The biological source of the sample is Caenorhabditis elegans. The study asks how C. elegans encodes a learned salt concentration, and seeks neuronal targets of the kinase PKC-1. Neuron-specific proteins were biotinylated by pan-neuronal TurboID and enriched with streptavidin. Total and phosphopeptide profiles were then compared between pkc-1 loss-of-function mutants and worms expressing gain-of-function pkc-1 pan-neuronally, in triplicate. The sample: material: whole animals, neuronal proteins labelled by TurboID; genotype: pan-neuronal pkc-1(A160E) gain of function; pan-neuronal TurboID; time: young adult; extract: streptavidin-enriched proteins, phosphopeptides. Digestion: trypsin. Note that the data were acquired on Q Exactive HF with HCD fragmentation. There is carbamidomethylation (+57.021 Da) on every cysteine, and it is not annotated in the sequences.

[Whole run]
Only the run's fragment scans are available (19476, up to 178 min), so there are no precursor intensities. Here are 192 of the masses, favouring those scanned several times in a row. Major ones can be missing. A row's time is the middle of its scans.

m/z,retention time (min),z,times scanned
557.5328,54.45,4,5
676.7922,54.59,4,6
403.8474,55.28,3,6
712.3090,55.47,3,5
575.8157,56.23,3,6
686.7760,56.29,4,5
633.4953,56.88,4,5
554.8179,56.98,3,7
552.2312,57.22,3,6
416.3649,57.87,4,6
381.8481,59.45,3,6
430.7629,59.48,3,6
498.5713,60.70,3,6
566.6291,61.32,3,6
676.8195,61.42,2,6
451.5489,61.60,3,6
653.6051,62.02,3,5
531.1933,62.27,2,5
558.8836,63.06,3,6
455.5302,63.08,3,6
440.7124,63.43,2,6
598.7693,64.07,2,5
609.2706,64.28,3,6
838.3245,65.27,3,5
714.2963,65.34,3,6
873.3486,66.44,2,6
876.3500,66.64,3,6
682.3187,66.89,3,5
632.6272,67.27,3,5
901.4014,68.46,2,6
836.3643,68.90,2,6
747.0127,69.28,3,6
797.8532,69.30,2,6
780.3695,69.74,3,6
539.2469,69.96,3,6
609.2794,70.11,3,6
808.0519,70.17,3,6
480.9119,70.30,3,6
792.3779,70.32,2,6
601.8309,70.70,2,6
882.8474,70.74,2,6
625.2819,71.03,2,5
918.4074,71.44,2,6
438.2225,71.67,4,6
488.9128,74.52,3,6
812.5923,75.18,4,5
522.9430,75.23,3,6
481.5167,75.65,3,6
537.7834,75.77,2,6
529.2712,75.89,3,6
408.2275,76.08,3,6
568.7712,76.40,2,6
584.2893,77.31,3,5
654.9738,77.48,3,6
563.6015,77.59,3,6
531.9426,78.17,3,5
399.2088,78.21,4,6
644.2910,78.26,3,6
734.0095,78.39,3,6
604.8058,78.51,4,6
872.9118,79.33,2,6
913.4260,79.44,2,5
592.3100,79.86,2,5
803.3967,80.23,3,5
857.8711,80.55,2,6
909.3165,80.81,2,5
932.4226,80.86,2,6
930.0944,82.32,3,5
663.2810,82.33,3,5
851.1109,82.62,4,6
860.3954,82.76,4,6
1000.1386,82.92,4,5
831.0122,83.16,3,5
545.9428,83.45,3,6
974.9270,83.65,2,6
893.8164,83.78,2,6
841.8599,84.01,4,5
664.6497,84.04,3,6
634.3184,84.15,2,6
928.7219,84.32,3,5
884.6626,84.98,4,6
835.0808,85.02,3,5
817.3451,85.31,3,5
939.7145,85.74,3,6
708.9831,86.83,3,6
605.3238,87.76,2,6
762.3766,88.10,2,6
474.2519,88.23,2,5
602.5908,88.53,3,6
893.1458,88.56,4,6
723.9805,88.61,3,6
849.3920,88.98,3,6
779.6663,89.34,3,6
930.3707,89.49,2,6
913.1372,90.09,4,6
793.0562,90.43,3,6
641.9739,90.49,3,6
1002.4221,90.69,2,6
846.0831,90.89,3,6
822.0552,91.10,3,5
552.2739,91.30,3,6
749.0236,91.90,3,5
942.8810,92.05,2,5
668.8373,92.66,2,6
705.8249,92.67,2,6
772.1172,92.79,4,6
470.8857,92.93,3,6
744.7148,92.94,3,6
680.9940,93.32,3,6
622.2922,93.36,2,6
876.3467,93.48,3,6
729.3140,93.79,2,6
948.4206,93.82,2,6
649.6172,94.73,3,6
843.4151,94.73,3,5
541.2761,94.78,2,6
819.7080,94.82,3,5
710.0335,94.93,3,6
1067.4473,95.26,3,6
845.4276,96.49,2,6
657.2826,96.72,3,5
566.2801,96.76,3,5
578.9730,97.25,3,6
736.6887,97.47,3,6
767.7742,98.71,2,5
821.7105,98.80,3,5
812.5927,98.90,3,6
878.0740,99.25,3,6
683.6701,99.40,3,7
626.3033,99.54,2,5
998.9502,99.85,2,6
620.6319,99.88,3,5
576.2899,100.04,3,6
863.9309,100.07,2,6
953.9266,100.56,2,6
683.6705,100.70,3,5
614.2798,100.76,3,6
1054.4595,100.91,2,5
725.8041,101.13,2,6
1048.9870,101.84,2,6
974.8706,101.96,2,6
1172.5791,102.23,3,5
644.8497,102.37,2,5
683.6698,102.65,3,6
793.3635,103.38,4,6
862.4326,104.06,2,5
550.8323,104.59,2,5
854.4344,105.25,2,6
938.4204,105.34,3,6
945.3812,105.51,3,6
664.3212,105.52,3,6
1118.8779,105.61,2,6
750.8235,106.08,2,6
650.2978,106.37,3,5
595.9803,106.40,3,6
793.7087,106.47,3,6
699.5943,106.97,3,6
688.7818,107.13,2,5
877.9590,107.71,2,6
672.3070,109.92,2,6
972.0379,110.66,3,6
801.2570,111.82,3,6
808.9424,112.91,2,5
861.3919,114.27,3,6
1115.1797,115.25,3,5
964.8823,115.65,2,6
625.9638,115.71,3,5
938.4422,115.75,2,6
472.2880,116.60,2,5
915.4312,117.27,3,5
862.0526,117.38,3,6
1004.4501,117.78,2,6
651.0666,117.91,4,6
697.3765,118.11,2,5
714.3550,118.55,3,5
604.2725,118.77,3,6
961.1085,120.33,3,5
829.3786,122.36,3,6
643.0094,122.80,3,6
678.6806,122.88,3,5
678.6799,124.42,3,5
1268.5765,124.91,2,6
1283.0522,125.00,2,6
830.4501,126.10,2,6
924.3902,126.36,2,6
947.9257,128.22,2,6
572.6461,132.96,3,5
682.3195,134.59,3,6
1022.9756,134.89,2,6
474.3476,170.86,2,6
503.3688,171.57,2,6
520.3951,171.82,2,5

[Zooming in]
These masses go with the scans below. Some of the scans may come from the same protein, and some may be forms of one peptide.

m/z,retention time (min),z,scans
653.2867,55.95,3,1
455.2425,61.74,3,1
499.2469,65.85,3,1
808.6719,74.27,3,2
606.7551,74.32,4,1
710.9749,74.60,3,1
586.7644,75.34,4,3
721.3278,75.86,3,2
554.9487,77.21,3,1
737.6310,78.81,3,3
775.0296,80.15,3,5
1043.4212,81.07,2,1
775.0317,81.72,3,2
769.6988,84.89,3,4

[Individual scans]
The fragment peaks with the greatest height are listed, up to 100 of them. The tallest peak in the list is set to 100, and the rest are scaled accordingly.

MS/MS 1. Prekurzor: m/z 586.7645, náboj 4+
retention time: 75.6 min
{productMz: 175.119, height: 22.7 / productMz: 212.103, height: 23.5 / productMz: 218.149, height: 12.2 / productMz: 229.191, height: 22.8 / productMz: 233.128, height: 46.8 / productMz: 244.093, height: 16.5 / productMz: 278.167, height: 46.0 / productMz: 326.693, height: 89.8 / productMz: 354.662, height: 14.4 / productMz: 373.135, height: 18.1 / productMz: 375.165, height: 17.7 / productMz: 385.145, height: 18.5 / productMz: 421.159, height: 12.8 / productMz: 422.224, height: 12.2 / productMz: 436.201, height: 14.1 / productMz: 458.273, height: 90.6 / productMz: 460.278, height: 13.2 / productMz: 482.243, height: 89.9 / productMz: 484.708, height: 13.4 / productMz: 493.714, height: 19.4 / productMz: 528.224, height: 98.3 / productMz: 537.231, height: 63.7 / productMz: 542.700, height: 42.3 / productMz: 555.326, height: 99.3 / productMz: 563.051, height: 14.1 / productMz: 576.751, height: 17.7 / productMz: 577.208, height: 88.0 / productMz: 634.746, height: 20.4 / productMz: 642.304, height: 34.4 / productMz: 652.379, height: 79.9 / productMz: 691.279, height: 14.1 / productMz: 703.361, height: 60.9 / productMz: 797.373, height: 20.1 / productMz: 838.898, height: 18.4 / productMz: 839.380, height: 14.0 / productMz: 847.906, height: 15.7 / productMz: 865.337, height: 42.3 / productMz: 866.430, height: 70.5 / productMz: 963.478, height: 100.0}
Suggested sequence: GRAHS[Phospho]HDQDSPLPYNEEIAK
Est. probability: 98%
Interpreted peaks:
| m/z | ion |
|---|---|
| 218.149 | y(2) |
| 244.093 | int(DQ) |
| 373.135 | int(NEE) |
| 375.165 | int(PYN) |
| 421.159 | b(7)(2+) |
| 422.224 | b(4) |
| 436.201 | b(8)-98(2+) |
| 460.278 | y(4) |
| 482.243 | y(8)(2+) |
| 493.714 | b(9)-98(2+) |
| 537.231 | b(10)-98(2+) |
| 542.700 | b(9)(2+) |
| 577.208 | b(10)-18(2+) |
| 634.746 | b(11)(2+) |
| 642.304 | b(12)-98(2+) |
| 691.279 | b(12)(2+) |
| 703.361 | y(6) |
| 866.430 | y(7) |
| 963.478 | y(8) |

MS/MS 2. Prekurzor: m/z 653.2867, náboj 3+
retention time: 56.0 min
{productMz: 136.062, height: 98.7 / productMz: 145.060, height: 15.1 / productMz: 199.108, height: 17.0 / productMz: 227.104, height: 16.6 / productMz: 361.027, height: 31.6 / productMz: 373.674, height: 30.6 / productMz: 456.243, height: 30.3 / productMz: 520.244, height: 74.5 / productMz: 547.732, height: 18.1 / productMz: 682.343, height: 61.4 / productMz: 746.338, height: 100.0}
Suggested sequence: KVSKDEENTT[Phospho]PEPEM[Oxidation]K
Est. probability: 35%
Could also be: KVS[Phospho]KDEENTTPEPEM[Oxidation]K (confidence 15%); KVSKDEENT[Phospho]TPEPEM[Oxidation]K (confidence 10%)
Too few site-determining ions to place the modification firmly.
Interpreted peaks (top candidate):
| m/z | ion |
|---|---|
| 199.108 | int(PE-28) |
| 227.104 | int(PE) |
| 373.674 | y(6)(2+) |
| 456.243 | y(4)-64 |
| 520.244 | y(4) |
| 682.343 | y(6)-64 |
| 746.338 | y(6) |

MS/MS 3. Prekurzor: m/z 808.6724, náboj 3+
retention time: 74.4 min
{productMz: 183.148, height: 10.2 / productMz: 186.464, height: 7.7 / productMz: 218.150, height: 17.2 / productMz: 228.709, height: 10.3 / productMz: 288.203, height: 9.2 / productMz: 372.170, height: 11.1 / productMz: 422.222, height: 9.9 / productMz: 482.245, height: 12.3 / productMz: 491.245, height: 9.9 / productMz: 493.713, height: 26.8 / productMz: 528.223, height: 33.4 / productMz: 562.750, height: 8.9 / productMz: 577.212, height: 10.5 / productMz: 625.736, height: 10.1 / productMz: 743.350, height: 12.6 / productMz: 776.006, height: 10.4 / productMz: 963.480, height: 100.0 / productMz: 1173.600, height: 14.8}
Against scan 1, the neutral mass is about 79.97 Da heavier. The peaks in common include that scan's b(4), y(2), y(8) and y(8)(2+).
Suggested sequence: GRAHS[Phospho]HDQDS[Phospho]PLPYNEEIAK
Est. probability: 90%
Interpreted peaks:
| m/z | ion |
|---|---|
| 218.150 | y(2) |
| 372.170 | b(7)-98(2+) |
| 422.222 | b(4) |
| 482.245 | y(8)(2+) |
| 491.245 | b(5)-98 |
| 493.713 | b(9)-98(2+) |
| 577.212 | b(10)-98(2+) |
| 625.736 | b(11)-98(2+) |
| 776.006 | p-98(3+) |
| 963.480 | y(8) |
| 1173.600 | y(10) |

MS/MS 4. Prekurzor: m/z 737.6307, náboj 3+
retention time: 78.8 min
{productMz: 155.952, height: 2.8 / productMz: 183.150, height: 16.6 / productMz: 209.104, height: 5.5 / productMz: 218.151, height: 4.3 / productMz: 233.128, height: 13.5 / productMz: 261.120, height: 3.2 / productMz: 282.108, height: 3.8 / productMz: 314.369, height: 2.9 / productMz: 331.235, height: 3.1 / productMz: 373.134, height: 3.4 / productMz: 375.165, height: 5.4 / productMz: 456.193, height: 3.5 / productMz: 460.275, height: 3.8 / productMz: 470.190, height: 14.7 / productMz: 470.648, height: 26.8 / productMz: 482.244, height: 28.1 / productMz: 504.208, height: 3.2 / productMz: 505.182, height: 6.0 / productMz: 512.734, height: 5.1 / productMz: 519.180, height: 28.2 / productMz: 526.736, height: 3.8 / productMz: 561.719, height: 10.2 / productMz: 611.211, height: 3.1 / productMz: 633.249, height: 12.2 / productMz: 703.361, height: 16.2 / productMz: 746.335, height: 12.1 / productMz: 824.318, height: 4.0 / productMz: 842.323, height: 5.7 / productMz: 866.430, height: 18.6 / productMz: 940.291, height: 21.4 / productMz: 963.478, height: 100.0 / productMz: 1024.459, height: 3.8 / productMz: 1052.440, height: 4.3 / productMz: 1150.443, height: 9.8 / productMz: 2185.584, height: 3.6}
Compared with scan 1, this peptide measures about 133.16 Da lighter. The peaks in common include that scan's y(2), y(4), y(6), y(7), y(8) and y(8)(2+).
Suggested sequence: AHS[Phospho]HDQDS[Phospho]PLPYNEEIAK
Est. probability: 99%
Interpreted peaks:
| m/z | ion |
|---|---|
| 209.104 | b(2) |
| 218.151 | y(2) |
| 331.235 | y(3) |
| 373.134 | int(NEE) |
| 375.165 | int(PYN) |
| 460.275 | y(4) |
| 470.648 | b(8)-98(2+) |
| 482.244 | y(8)(2+) |
| 504.208 | int(PYNE) |
| 519.180 | b(9)-98(2+) |
| 633.249 | int(PYNEE) |
| 703.361 | y(6) |
| 746.335 | int(PYNEEI) |
| 866.430 | y(7) |
| 940.291 | b(8)-98 |
| 963.478 | y(8) |
| 1150.443 | b(10)-98 |

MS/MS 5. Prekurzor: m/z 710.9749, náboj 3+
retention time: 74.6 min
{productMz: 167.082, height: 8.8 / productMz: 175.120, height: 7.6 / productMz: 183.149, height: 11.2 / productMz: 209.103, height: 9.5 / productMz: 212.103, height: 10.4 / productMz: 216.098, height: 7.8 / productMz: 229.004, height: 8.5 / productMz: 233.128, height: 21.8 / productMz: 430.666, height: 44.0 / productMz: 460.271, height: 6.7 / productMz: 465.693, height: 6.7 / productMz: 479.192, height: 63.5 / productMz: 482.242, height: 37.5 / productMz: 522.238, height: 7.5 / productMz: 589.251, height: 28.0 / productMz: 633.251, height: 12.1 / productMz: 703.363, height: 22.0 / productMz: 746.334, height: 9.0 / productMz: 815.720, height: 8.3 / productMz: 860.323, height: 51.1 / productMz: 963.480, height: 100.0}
Compared with scan 4, the neutral mass is about 79.97 Da lighter. Shared peaks include that scan's b(2), y(4), y(6), y(8) and y(8)(2+).
Suggested sequence: AHSHDQDS[Phospho]PLPYNEEIAK
Est. probability: 75%
Could also be: AHS[Phospho]HDQDSPLPYNEEIAK (confidence 15%)
Too few site-determining ions to place the modification firmly.
Interpreted peaks (top candidate):
| m/z | ion |
|---|---|
| 209.103 | b(2) |
| 430.666 | b(8)-98(2+) |
| 460.271 | y(4) |
| 479.192 | b(9)-98(2+) |
| 482.242 | y(8)(2+) |
| 633.251 | b(11)(2+) |
| 703.363 | y(6) |
| 746.334 | int(PYNEEI) |
| 860.323 | b(8)-98 |
| 963.480 | y(8) |

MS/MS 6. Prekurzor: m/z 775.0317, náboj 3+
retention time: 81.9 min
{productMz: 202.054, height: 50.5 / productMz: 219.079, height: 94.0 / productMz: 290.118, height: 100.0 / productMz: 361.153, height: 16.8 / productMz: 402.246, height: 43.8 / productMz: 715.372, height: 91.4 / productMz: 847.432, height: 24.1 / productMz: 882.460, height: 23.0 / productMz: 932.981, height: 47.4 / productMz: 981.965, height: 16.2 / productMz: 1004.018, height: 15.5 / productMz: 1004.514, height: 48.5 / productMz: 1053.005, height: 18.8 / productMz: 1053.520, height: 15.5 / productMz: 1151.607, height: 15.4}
Suggested sequence: AM[Oxidation]AATGPVQEEGRIT[Phospho]PTDINR
Est. probability: 90%
Interpreted peaks:
| m/z | ion |
|---|---|
| 219.079 | b(2) |
| 290.118 | b(3) |
| 361.153 | b(4) |
| 402.246 | y(3) |
| 715.372 | y(6) |
| 882.460 | y(16)-98(2+) |
| 932.981 | y(17)-98(2+) |
| 981.965 | y(17)(2+) |
| 1004.018 | y(19)-98(2+) |
| 1053.005 | y(19)(2+) |

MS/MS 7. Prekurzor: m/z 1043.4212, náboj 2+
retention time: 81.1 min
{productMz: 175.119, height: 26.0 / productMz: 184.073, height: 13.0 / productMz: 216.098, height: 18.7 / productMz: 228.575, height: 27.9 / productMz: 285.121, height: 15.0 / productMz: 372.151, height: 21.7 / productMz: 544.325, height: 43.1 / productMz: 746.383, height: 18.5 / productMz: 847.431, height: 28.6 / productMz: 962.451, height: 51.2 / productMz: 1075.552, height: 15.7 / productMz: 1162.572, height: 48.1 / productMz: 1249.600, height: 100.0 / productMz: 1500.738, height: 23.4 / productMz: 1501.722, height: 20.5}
Suggested sequence: TNS[Phospho]SS[Phospho]SISSIDTSDQIQR
Est. probability: 35%
Could also be: TNS[Phospho]SSS[Phospho]ISSIDTSDQIQR (confidence 30%); TNSS[Phospho]SS[Phospho]ISSIDTSDQIQR (confidence 10%); TNS[Phospho]S[Phospho]SSISSIDTSDQIQR (confidence 10%)
Too few site-determining ions to place the modification firmly.
Interpreted peaks (top candidate):
| m/z | ion |
|---|---|
| 175.119 | y(1) |
| 216.098 | b(2) |
| 285.121 | b(3)-98 |
| 372.151 | b(4)-98 |
| 544.325 | y(4) |
| 746.383 | y(6) |
| 847.431 | y(7) |
| 962.451 | y(8) |
| 1075.552 | y(9) |
| 1162.572 | y(10) |
| 1249.600 | y(11) |

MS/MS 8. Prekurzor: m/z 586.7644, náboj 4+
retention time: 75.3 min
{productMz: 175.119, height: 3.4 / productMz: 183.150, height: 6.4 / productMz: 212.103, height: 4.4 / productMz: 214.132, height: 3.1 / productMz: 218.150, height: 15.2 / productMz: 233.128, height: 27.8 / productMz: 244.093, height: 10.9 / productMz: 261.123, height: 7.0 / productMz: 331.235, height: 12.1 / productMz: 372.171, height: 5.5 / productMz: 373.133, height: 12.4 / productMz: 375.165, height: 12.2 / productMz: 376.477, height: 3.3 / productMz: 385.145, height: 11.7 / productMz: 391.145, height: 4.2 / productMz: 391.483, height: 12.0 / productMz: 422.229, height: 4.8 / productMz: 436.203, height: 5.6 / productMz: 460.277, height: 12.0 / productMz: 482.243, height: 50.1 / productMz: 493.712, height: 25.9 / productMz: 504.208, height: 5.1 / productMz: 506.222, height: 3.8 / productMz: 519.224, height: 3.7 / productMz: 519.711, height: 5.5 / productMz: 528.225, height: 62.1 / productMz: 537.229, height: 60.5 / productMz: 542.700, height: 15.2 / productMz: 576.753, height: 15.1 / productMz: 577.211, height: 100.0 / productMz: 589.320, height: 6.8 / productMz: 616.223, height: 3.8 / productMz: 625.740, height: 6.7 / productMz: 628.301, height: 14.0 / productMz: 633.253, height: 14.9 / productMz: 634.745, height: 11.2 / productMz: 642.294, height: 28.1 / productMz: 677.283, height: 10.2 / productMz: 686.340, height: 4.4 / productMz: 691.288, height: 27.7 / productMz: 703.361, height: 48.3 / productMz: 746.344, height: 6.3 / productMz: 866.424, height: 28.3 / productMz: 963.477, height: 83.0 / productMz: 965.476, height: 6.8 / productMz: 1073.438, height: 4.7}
Same precursor as scan 1 and at about the same time. Recurring here: scan 1's b(11)(2+), b(12)(2+), y(2), y(4), y(6), y(7), y(8) and y(8)(2+).
Suggested sequence: GRAHS[Phospho]HDQDSPLPYNEEIAK
Est. probability: 99%
Interpreted peaks:
| m/z | ion |
|---|---|
| 214.132 | b(2) |
| 218.150 | y(2) |
| 233.128 | int(PY-28) |
| 244.093 | int(DQ) |
| 261.123 | int(PY) |
| 331.235 | y(3) |
| 372.171 | b(7)-98(2+) |
| 373.133 | int(NEE) |
| 375.165 | int(PYN) |
| 391.145 | b(10)(3+) |
| 422.229 | b(4) |
| 436.203 | b(8)-98(2+) |
| 460.277 | y(4) |
| 482.243 | y(8)(2+) |
| 493.712 | b(9)-98(2+) |
| 504.208 | int(PYNE) |
| 537.229 | b(10)-98(2+) |
| 542.700 | b(9)(2+) |
| 577.211 | b(10)-18(2+) |
| 589.320 | y(5) |
| 625.740 | b(11)-18(2+) |
| 628.301 | b(6)-98 |
| 633.253 | int(PYNEE) |
| 634.745 | b(11)(2+) |
| 642.294 | b(12)-98(2+) |
| 686.340 | y(6)-17 |
| 691.288 | b(12)(2+) |
| 703.361 | y(6) |
| 866.424 | y(7) |
| 963.477 | y(8) |
| 1073.438 | b(10)-98 |

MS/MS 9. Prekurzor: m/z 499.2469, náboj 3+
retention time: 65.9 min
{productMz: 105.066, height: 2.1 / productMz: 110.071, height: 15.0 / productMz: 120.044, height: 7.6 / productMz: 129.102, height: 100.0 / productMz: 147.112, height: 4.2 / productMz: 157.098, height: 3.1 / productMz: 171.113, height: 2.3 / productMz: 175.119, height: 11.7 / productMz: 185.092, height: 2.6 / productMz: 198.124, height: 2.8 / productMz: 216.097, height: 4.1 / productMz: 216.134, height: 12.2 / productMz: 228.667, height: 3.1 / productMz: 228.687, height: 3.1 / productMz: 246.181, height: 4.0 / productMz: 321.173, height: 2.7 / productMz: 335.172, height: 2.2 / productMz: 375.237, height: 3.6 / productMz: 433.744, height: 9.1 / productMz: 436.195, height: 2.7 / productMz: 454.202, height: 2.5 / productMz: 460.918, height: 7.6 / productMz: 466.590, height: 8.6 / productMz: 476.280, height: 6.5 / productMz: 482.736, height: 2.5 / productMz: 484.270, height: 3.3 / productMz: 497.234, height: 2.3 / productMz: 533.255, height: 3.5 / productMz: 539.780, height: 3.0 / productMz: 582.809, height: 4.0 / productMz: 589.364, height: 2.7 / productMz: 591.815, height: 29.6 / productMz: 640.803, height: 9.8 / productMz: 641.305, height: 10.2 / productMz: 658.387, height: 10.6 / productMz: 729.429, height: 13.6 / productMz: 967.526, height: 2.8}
Suggested sequence: SKSQTHAS[Phospho]LTSLR
Est. probability: 99%
Interpreted peaks:
| m/z | ion |
|---|---|
| 110.071 | imm H |
| 175.119 | y(1) |
| 198.124 | b(2)-18 |
| 216.097 | int(SQ) |
| 216.134 | b(2) |
| 335.172 | b(6)(2+) |
| 375.237 | y(3) |
| 433.744 | y(8)-98(2+) |
| 454.202 | int(SQTH) |
| 466.590 | p-98(3+) |
| 476.280 | y(4) |
| 482.736 | y(8)(2+) |
| 484.270 | y(9)-98(2+) |
| 533.255 | y(9)(2+) |
| 589.364 | y(5) |
| 591.815 | y(11)-98(2+) |
| 640.803 | y(11)(2+) |
| 641.305 | y(11)(2+) iso1 |
| 658.387 | y(6)-98 |
| 729.429 | y(7)-98 |
| 967.526 | y(9)-98 |

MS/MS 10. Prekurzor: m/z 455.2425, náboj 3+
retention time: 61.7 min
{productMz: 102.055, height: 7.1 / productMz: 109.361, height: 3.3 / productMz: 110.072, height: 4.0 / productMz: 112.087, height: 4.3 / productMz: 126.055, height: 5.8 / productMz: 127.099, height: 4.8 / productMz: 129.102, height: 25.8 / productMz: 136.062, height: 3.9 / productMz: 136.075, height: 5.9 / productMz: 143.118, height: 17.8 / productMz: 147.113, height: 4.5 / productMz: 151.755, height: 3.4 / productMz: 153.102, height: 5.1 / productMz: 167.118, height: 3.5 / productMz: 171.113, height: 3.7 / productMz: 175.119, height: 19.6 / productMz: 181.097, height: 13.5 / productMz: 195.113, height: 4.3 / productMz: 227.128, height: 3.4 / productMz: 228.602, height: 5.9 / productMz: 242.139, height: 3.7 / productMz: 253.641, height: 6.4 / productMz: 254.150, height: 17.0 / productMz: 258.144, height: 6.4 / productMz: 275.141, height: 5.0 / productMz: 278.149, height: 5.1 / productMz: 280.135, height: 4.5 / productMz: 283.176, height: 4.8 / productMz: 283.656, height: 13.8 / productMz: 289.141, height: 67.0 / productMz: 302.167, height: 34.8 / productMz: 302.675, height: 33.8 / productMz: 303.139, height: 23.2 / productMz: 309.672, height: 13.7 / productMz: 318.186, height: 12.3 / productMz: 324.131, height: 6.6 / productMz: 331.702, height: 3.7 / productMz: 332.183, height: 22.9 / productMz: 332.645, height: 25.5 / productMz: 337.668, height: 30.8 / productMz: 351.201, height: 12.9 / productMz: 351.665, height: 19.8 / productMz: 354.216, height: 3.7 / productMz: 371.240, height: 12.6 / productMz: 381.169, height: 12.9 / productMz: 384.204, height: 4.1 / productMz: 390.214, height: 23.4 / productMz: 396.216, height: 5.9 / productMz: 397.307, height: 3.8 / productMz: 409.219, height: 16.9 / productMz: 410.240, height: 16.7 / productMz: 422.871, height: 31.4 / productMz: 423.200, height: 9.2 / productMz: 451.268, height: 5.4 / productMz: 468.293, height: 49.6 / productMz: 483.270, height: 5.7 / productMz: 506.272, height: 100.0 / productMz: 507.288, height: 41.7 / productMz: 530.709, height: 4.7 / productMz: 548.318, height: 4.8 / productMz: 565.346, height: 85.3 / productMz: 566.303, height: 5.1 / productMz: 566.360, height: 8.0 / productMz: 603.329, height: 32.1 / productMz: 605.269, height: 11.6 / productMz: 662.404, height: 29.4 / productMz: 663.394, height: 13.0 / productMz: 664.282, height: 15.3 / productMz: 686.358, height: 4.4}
Suggested sequence: TKT[Phospho]PPPPPPPVR
Est. probability: 80%
Could also be: T[Phospho]KTPPPPPPPVR (confidence 20%)
Too few site-determining ions to place the modification firmly.
Interpreted peaks (top candidate):
| m/z | ion |
|---|---|
| 112.087 | imm R-17 |
| 175.119 | y(1) |
| 254.150 | b(5)-98(2+) |
| 283.176 | y(5)(2+) |
| 302.675 | b(6)-98(2+) |
| 303.139 | b(5)(2+) |
| 331.702 | y(6)(2+) |
| 351.201 | b(7)-98(2+) |
| 351.665 | b(6)(2+) |
| 354.216 | y(3)-17 |
| 371.240 | y(3) |
| 410.240 | b(4)-98 |
| 451.268 | y(4)-17 |
| 468.293 | y(4) |
| 507.288 | b(5)-98 |
| 548.318 | y(5)-17 |
| 565.346 | y(5) |
| 605.269 | b(5) |
| 662.404 | y(6) |

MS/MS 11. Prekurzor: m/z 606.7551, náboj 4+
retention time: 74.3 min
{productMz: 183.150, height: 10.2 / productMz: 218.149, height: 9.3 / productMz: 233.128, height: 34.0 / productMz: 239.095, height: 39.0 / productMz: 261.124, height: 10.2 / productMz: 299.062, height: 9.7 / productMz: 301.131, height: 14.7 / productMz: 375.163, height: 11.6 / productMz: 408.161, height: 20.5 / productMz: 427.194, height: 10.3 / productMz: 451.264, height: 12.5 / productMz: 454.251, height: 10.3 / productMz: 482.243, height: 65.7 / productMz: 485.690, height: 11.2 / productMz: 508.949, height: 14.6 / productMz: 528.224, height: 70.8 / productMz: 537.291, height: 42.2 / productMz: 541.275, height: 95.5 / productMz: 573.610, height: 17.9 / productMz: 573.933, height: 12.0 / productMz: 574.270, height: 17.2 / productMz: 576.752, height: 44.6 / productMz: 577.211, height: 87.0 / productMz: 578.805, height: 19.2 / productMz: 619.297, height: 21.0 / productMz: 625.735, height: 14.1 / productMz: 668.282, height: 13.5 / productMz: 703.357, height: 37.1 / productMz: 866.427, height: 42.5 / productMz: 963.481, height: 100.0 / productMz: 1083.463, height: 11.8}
Same neutral mass as scan 3, in a different charge state and at about the same time. Shared peaks include scan 3's y(2), y(8) and y(8)(2+).
Suggested sequence: GRAHS[Phospho]HDQDS[Phospho]PLPYNEEIAK
Est. probability: 90%
Interpreted peaks:
| m/z | ion |
|---|---|
| 218.149 | y(2) |
| 233.128 | int(PY-28) |
| 261.124 | int(PY) |
| 482.243 | y(8)(2+) |
| 577.211 | b(10)-98(2+) |
| 578.805 | y(10)-17(2+) |
| 625.735 | b(11)-98(2+) |
| 703.357 | y(6) |
| 866.427 | y(7) |
| 963.481 | y(8) |

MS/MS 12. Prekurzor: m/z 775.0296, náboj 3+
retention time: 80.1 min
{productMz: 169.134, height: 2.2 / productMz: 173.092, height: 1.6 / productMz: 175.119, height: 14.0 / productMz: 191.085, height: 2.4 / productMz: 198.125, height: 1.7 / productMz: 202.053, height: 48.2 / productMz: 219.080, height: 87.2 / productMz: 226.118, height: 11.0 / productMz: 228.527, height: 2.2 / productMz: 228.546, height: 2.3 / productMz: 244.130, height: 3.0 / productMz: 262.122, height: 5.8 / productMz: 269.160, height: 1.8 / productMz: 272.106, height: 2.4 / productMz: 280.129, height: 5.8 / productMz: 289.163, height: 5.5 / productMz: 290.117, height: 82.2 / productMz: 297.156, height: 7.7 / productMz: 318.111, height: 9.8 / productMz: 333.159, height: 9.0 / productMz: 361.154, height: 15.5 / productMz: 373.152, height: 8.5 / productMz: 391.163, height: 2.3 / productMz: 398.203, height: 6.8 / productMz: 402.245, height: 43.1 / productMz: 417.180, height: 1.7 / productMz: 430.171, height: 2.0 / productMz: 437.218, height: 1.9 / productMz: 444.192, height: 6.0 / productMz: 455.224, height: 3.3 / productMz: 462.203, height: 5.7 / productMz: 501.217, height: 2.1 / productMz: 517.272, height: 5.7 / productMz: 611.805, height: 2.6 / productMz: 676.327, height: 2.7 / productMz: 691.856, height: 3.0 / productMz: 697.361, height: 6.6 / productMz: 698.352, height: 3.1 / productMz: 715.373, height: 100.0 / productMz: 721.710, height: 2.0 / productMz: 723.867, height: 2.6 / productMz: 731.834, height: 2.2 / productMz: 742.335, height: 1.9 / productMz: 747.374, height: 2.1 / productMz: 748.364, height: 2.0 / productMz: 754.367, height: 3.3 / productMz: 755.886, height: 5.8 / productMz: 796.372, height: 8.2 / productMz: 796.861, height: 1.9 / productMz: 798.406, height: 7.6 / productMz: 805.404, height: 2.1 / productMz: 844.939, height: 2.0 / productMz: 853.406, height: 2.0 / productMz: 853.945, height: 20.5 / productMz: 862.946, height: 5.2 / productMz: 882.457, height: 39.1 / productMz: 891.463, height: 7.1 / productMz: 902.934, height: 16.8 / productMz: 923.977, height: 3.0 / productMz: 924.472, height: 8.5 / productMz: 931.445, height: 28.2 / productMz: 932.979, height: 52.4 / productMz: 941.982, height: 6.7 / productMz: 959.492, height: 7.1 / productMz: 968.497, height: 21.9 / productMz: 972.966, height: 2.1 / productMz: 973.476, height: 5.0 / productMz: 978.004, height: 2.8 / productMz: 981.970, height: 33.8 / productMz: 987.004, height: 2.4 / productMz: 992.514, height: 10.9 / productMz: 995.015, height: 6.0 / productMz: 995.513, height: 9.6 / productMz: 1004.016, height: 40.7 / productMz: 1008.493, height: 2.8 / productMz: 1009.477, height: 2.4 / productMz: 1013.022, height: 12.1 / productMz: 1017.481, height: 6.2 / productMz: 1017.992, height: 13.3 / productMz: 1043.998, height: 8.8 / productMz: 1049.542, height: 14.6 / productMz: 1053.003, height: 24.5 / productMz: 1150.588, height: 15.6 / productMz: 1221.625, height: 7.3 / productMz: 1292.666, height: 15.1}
The same precursor as scan 6, but 2 min earlier. The peaks in common include scan 6's b(2), b(3), b(4), y(3), y(6), y(17)(2+) and y(19)(2+).
Suggested sequence: AM[Oxidation]AATGPVQEEGRIT[Phospho]PTDINR
Est. probability: 99%
Interpreted peaks:
| m/z | ion |
|---|---|
| 173.092 | int(AT) |
| 175.119 | y(1) |
| 191.085 | a(2) |
| 219.080 | b(2) |
| 226.118 | b(3)-64 |
| 244.130 | int(AAT) |
| 262.122 | a(3) |
| 272.106 | b(3)-18 |
| 289.163 | y(2) |
| 290.117 | b(3) |
| 297.156 | b(4)-64 |
| 333.159 | a(4) |
| 361.154 | b(4) |
| 391.163 | int(M[Oxidation]AAT) |
| 398.203 | b(5)-64 |
| 402.245 | y(3) |
| 444.192 | b(5)-18 |
| 455.224 | b(6)-64 |
| 462.203 | b(5) |
| 501.217 | b(6)-18 |
| 517.272 | y(4) |
| 611.805 | y(10)(2+) |
| 676.327 | y(11)(2+) |
| 691.856 | y(12)-98(2+) |
| 697.361 | y(6)-18 |
| 698.352 | y(6)-17 |
| 715.373 | y(6) |
| 731.834 | y(12)-18(2+) |
| 755.886 | y(13)-98(2+) |
| 798.406 | y(7)-98 |
| 853.945 | y(15)-98(2+) |
| 882.457 | y(16)-98(2+) |
| 902.934 | y(15)(2+) |
| 931.445 | y(16)(2+) |
| 932.979 | y(17)-98(2+) |
| 968.497 | y(18)-98(2+) |
| 972.966 | y(17)-18(2+) |
| 981.970 | y(17)(2+) |
| 1004.016 | y(19)-98(2+) |
| 1008.493 | y(18)-18(2+) |
| 1009.477 | y(8) |
| 1017.481 | y(18)(2+) |
| 1017.992 | y(18)(2+) iso1 |
| 1043.998 | y(19)-18(2+) |
| 1053.003 | y(19)(2+) |

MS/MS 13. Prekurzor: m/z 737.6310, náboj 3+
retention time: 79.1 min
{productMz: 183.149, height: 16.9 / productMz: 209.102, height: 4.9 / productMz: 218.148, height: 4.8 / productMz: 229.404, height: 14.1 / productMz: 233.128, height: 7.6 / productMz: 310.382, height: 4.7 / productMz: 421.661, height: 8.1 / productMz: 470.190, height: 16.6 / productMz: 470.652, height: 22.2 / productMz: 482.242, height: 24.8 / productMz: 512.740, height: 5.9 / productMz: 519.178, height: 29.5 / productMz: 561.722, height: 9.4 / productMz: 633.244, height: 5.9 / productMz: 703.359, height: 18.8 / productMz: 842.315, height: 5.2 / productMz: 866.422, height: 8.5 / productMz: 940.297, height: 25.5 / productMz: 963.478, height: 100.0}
The same precursor as scan 4 and at about the same time. Recurring here: that scan's b(2), y(2), y(6), y(7), y(8) and y(8)(2+).
Suggested sequence: AHS[Phospho]HDQDS[Phospho]PLPYNEEIAK
Est. probability: 90%
Interpreted peaks:
| m/z | ion |
|---|---|
| 209.102 | b(2) |
| 218.148 | y(2) |
| 470.652 | b(8)-98(2+) |
| 482.242 | y(8)(2+) |
| 519.178 | b(9)-98(2+) |
| 703.359 | y(6) |
| 866.422 | y(7) |
| 940.297 | b(8)-98 |
| 963.478 | y(8) |

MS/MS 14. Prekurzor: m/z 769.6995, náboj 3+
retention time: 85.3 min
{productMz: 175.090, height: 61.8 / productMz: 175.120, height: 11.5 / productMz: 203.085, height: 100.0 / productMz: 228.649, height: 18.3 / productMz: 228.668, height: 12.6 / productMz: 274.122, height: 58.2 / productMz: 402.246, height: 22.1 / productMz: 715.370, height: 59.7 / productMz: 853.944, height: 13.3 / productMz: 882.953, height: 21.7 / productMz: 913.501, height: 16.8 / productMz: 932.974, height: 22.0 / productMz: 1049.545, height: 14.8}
Relative to scan 12, the neutral mass is about 15.99 Da lighter. Shared peaks include scan 12's y(1), y(3) and y(6). Moved by the same mass: that scan's b(2) to 203.085, b(3) to 274.122.
Suggested sequence: AMAATGPVQEEGRIT[Phospho]PTDINR
Est. probability: 90%
Interpreted peaks:
| m/z | ion |
|---|---|
| 175.090 | a(2) |
| 175.120 | y(1) |
| 203.085 | b(2) |
| 274.122 | b(3) |
| 402.246 | y(3) |
| 715.370 | y(6) |
| 853.944 | y(15)-98(2+) |
| 932.974 | y(17)-98(2+) |

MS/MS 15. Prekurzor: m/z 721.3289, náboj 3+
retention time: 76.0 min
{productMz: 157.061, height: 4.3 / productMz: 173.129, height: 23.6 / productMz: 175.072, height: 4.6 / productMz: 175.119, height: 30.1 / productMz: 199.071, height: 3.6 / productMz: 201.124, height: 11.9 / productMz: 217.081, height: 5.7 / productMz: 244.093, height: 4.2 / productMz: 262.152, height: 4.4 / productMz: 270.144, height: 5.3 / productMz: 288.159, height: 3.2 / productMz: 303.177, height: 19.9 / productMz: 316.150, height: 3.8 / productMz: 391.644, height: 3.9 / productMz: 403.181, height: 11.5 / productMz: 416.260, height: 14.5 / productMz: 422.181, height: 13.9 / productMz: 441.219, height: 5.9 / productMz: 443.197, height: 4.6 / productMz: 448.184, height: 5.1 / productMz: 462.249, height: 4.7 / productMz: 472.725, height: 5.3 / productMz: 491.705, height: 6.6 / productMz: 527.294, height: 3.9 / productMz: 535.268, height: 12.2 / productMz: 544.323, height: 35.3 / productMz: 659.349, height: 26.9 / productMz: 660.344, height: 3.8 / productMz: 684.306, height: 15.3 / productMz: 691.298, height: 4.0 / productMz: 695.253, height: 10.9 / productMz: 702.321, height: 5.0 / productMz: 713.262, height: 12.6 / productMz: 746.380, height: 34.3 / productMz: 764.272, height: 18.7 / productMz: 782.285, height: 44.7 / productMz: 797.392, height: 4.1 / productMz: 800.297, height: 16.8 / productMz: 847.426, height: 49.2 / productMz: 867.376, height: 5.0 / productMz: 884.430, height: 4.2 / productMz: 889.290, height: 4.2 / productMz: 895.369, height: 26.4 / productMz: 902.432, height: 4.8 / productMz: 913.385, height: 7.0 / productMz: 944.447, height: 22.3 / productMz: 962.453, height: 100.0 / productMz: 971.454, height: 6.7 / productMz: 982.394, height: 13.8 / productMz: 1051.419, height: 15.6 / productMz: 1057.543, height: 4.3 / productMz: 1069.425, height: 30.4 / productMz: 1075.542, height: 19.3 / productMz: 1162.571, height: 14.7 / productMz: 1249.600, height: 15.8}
Suggested sequence: RTNS[Phospho]SSSISSIDTSDQIQR
Est. probability: 60%
Could also be: RT[Phospho]NSSSSISSIDTSDQIQR (confidence 30%); RTNSS[Phospho]SSISSIDTSDQIQR (confidence 10%)
Too few site-determining ions to place the modification firmly.
Interpreted peaks (top candidate):
| m/z | ion |
|---|---|
| 157.061 | int(SS-18) |
| 173.129 | int(SI-28) |
| 175.072 | int(SS) |
| 175.119 | y(1) |
| 199.071 | int(DT-18) |
| 201.124 | int(SI) |
| 217.081 | int(DT) |
| 244.093 | int(DQ) |
| 303.177 | y(2) |
| 316.150 | int(SID) |
| 391.644 | b(7)-18(2+) |
| 403.181 | int(SSID) |
| 416.260 | y(3) |
| 441.219 | b(4)-98 |
| 448.184 | b(8)-18(2+) |
| 472.725 | y(8)-18(2+) |
| 491.705 | b(9)-18(2+) |
| 527.294 | y(4)-17 |
| 544.323 | y(4) |
| 659.349 | y(5) |
| 695.253 | b(6)-18 |
| 702.321 | b(7)-98 |
| 713.262 | b(6) |
| 746.380 | y(6) |
| 782.285 | b(7)-18 |
| 800.297 | b(7) |
| 847.426 | y(7) |
| 895.369 | b(8)-18 |
| 902.432 | b(9)-98 |
| 913.385 | b(8) |
| 944.447 | y(8)-18 |
| 962.453 | y(8) |
| 982.394 | b(9)-18 |
| 1069.425 | b(10)-18 |
| 1075.542 | y(9) |
| 1162.571 | y(10) |
| 1249.600 | y(11) |

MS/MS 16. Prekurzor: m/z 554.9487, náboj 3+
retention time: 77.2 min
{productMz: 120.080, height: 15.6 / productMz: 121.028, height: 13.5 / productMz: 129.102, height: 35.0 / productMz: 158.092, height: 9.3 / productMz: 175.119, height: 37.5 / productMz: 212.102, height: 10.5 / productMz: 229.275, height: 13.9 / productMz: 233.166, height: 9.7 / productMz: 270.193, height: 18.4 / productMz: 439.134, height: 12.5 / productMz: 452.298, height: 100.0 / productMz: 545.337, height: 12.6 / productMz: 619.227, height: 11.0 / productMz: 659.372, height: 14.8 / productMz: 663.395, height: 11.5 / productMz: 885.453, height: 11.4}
Suggested sequence: RLS[Phospho]LPNENNEIKR
Est. probability: 95%
Interpreted peaks:
| m/z | ion |
|---|---|
| 158.092 | y(1)-17 |
| 175.119 | y(1) |
| 212.102 | int(PN) |
| 270.193 | b(2) |
| 452.298 | b(4)-98 |
| 545.337 | y(4) |
| 659.372 | y(5) |
| 663.395 | b(6)-98 |
| 885.453 | y(7)-17 |

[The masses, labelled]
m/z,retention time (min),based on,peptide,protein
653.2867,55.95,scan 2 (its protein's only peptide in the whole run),KVSKDEENTT[Phospho]PEPEM[Oxidation]K (only a guess),"Zinc finger, CCHC-type (O62291), if the peptide is right (rests on one peptide)"
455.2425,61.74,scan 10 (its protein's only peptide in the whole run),TKT[Phospho]PPPPPPPVR (site uncertain),pat-12 (rests on one peptide)
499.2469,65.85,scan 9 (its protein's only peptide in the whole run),SKSQTHAS[Phospho]LTSLR,Junctophilin (Q966S4) (rests on one peptide)
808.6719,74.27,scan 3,GRAHS[Phospho]HDQDS[Phospho]PLPYNEEIAK,dyci-1
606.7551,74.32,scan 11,GRAHS[Phospho]HDQDS[Phospho]PLPYNEEIAK,dyci-1
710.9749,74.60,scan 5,AHSHDQDS[Phospho]PLPYNEEIAK (site uncertain),dyci-1
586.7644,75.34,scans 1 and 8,GRAHS[Phospho]HDQDSPLPYNEEIAK,dyci-1
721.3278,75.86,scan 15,RTNS[Phospho]SSSISSIDTSDQIQR (site uncertain),zyg-9
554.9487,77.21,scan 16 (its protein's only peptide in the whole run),RLS[Phospho]LPNENNEIKR,nac-1 (rests on one peptide)
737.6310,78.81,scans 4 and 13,AHS[Phospho]HDQDS[Phospho]PLPYNEEIAK,dyci-1
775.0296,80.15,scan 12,AM[Oxidation]AATGPVQEEGRIT[Phospho]PTDINR,zyg-9
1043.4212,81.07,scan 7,TNS[Phospho]SS[Phospho]SISSIDTSDQIQR (site uncertain),zyg-9
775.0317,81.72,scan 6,AM[Oxidation]AATGPVQEEGRIT[Phospho]PTDINR,zyg-9
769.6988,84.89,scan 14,AMAATGPVQEEGRIT[Phospho]PTDINR,zyg-9

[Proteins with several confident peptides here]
- Scans 1, 3, 4, 5, 8, 11 and 13: 2 peptides of WD_REPEATS_REGION domain-containing protein (dyci-1, O45087). These scans cover residues 165-184 of its 643 residues.
- Scans 6, 7, 12, 14 and 15: 3 peptides of Zygote defective protein 9 (zyg-9, G5EEM5). These scans cover residues 969-987 and 1345-1365 of its 1415 residues.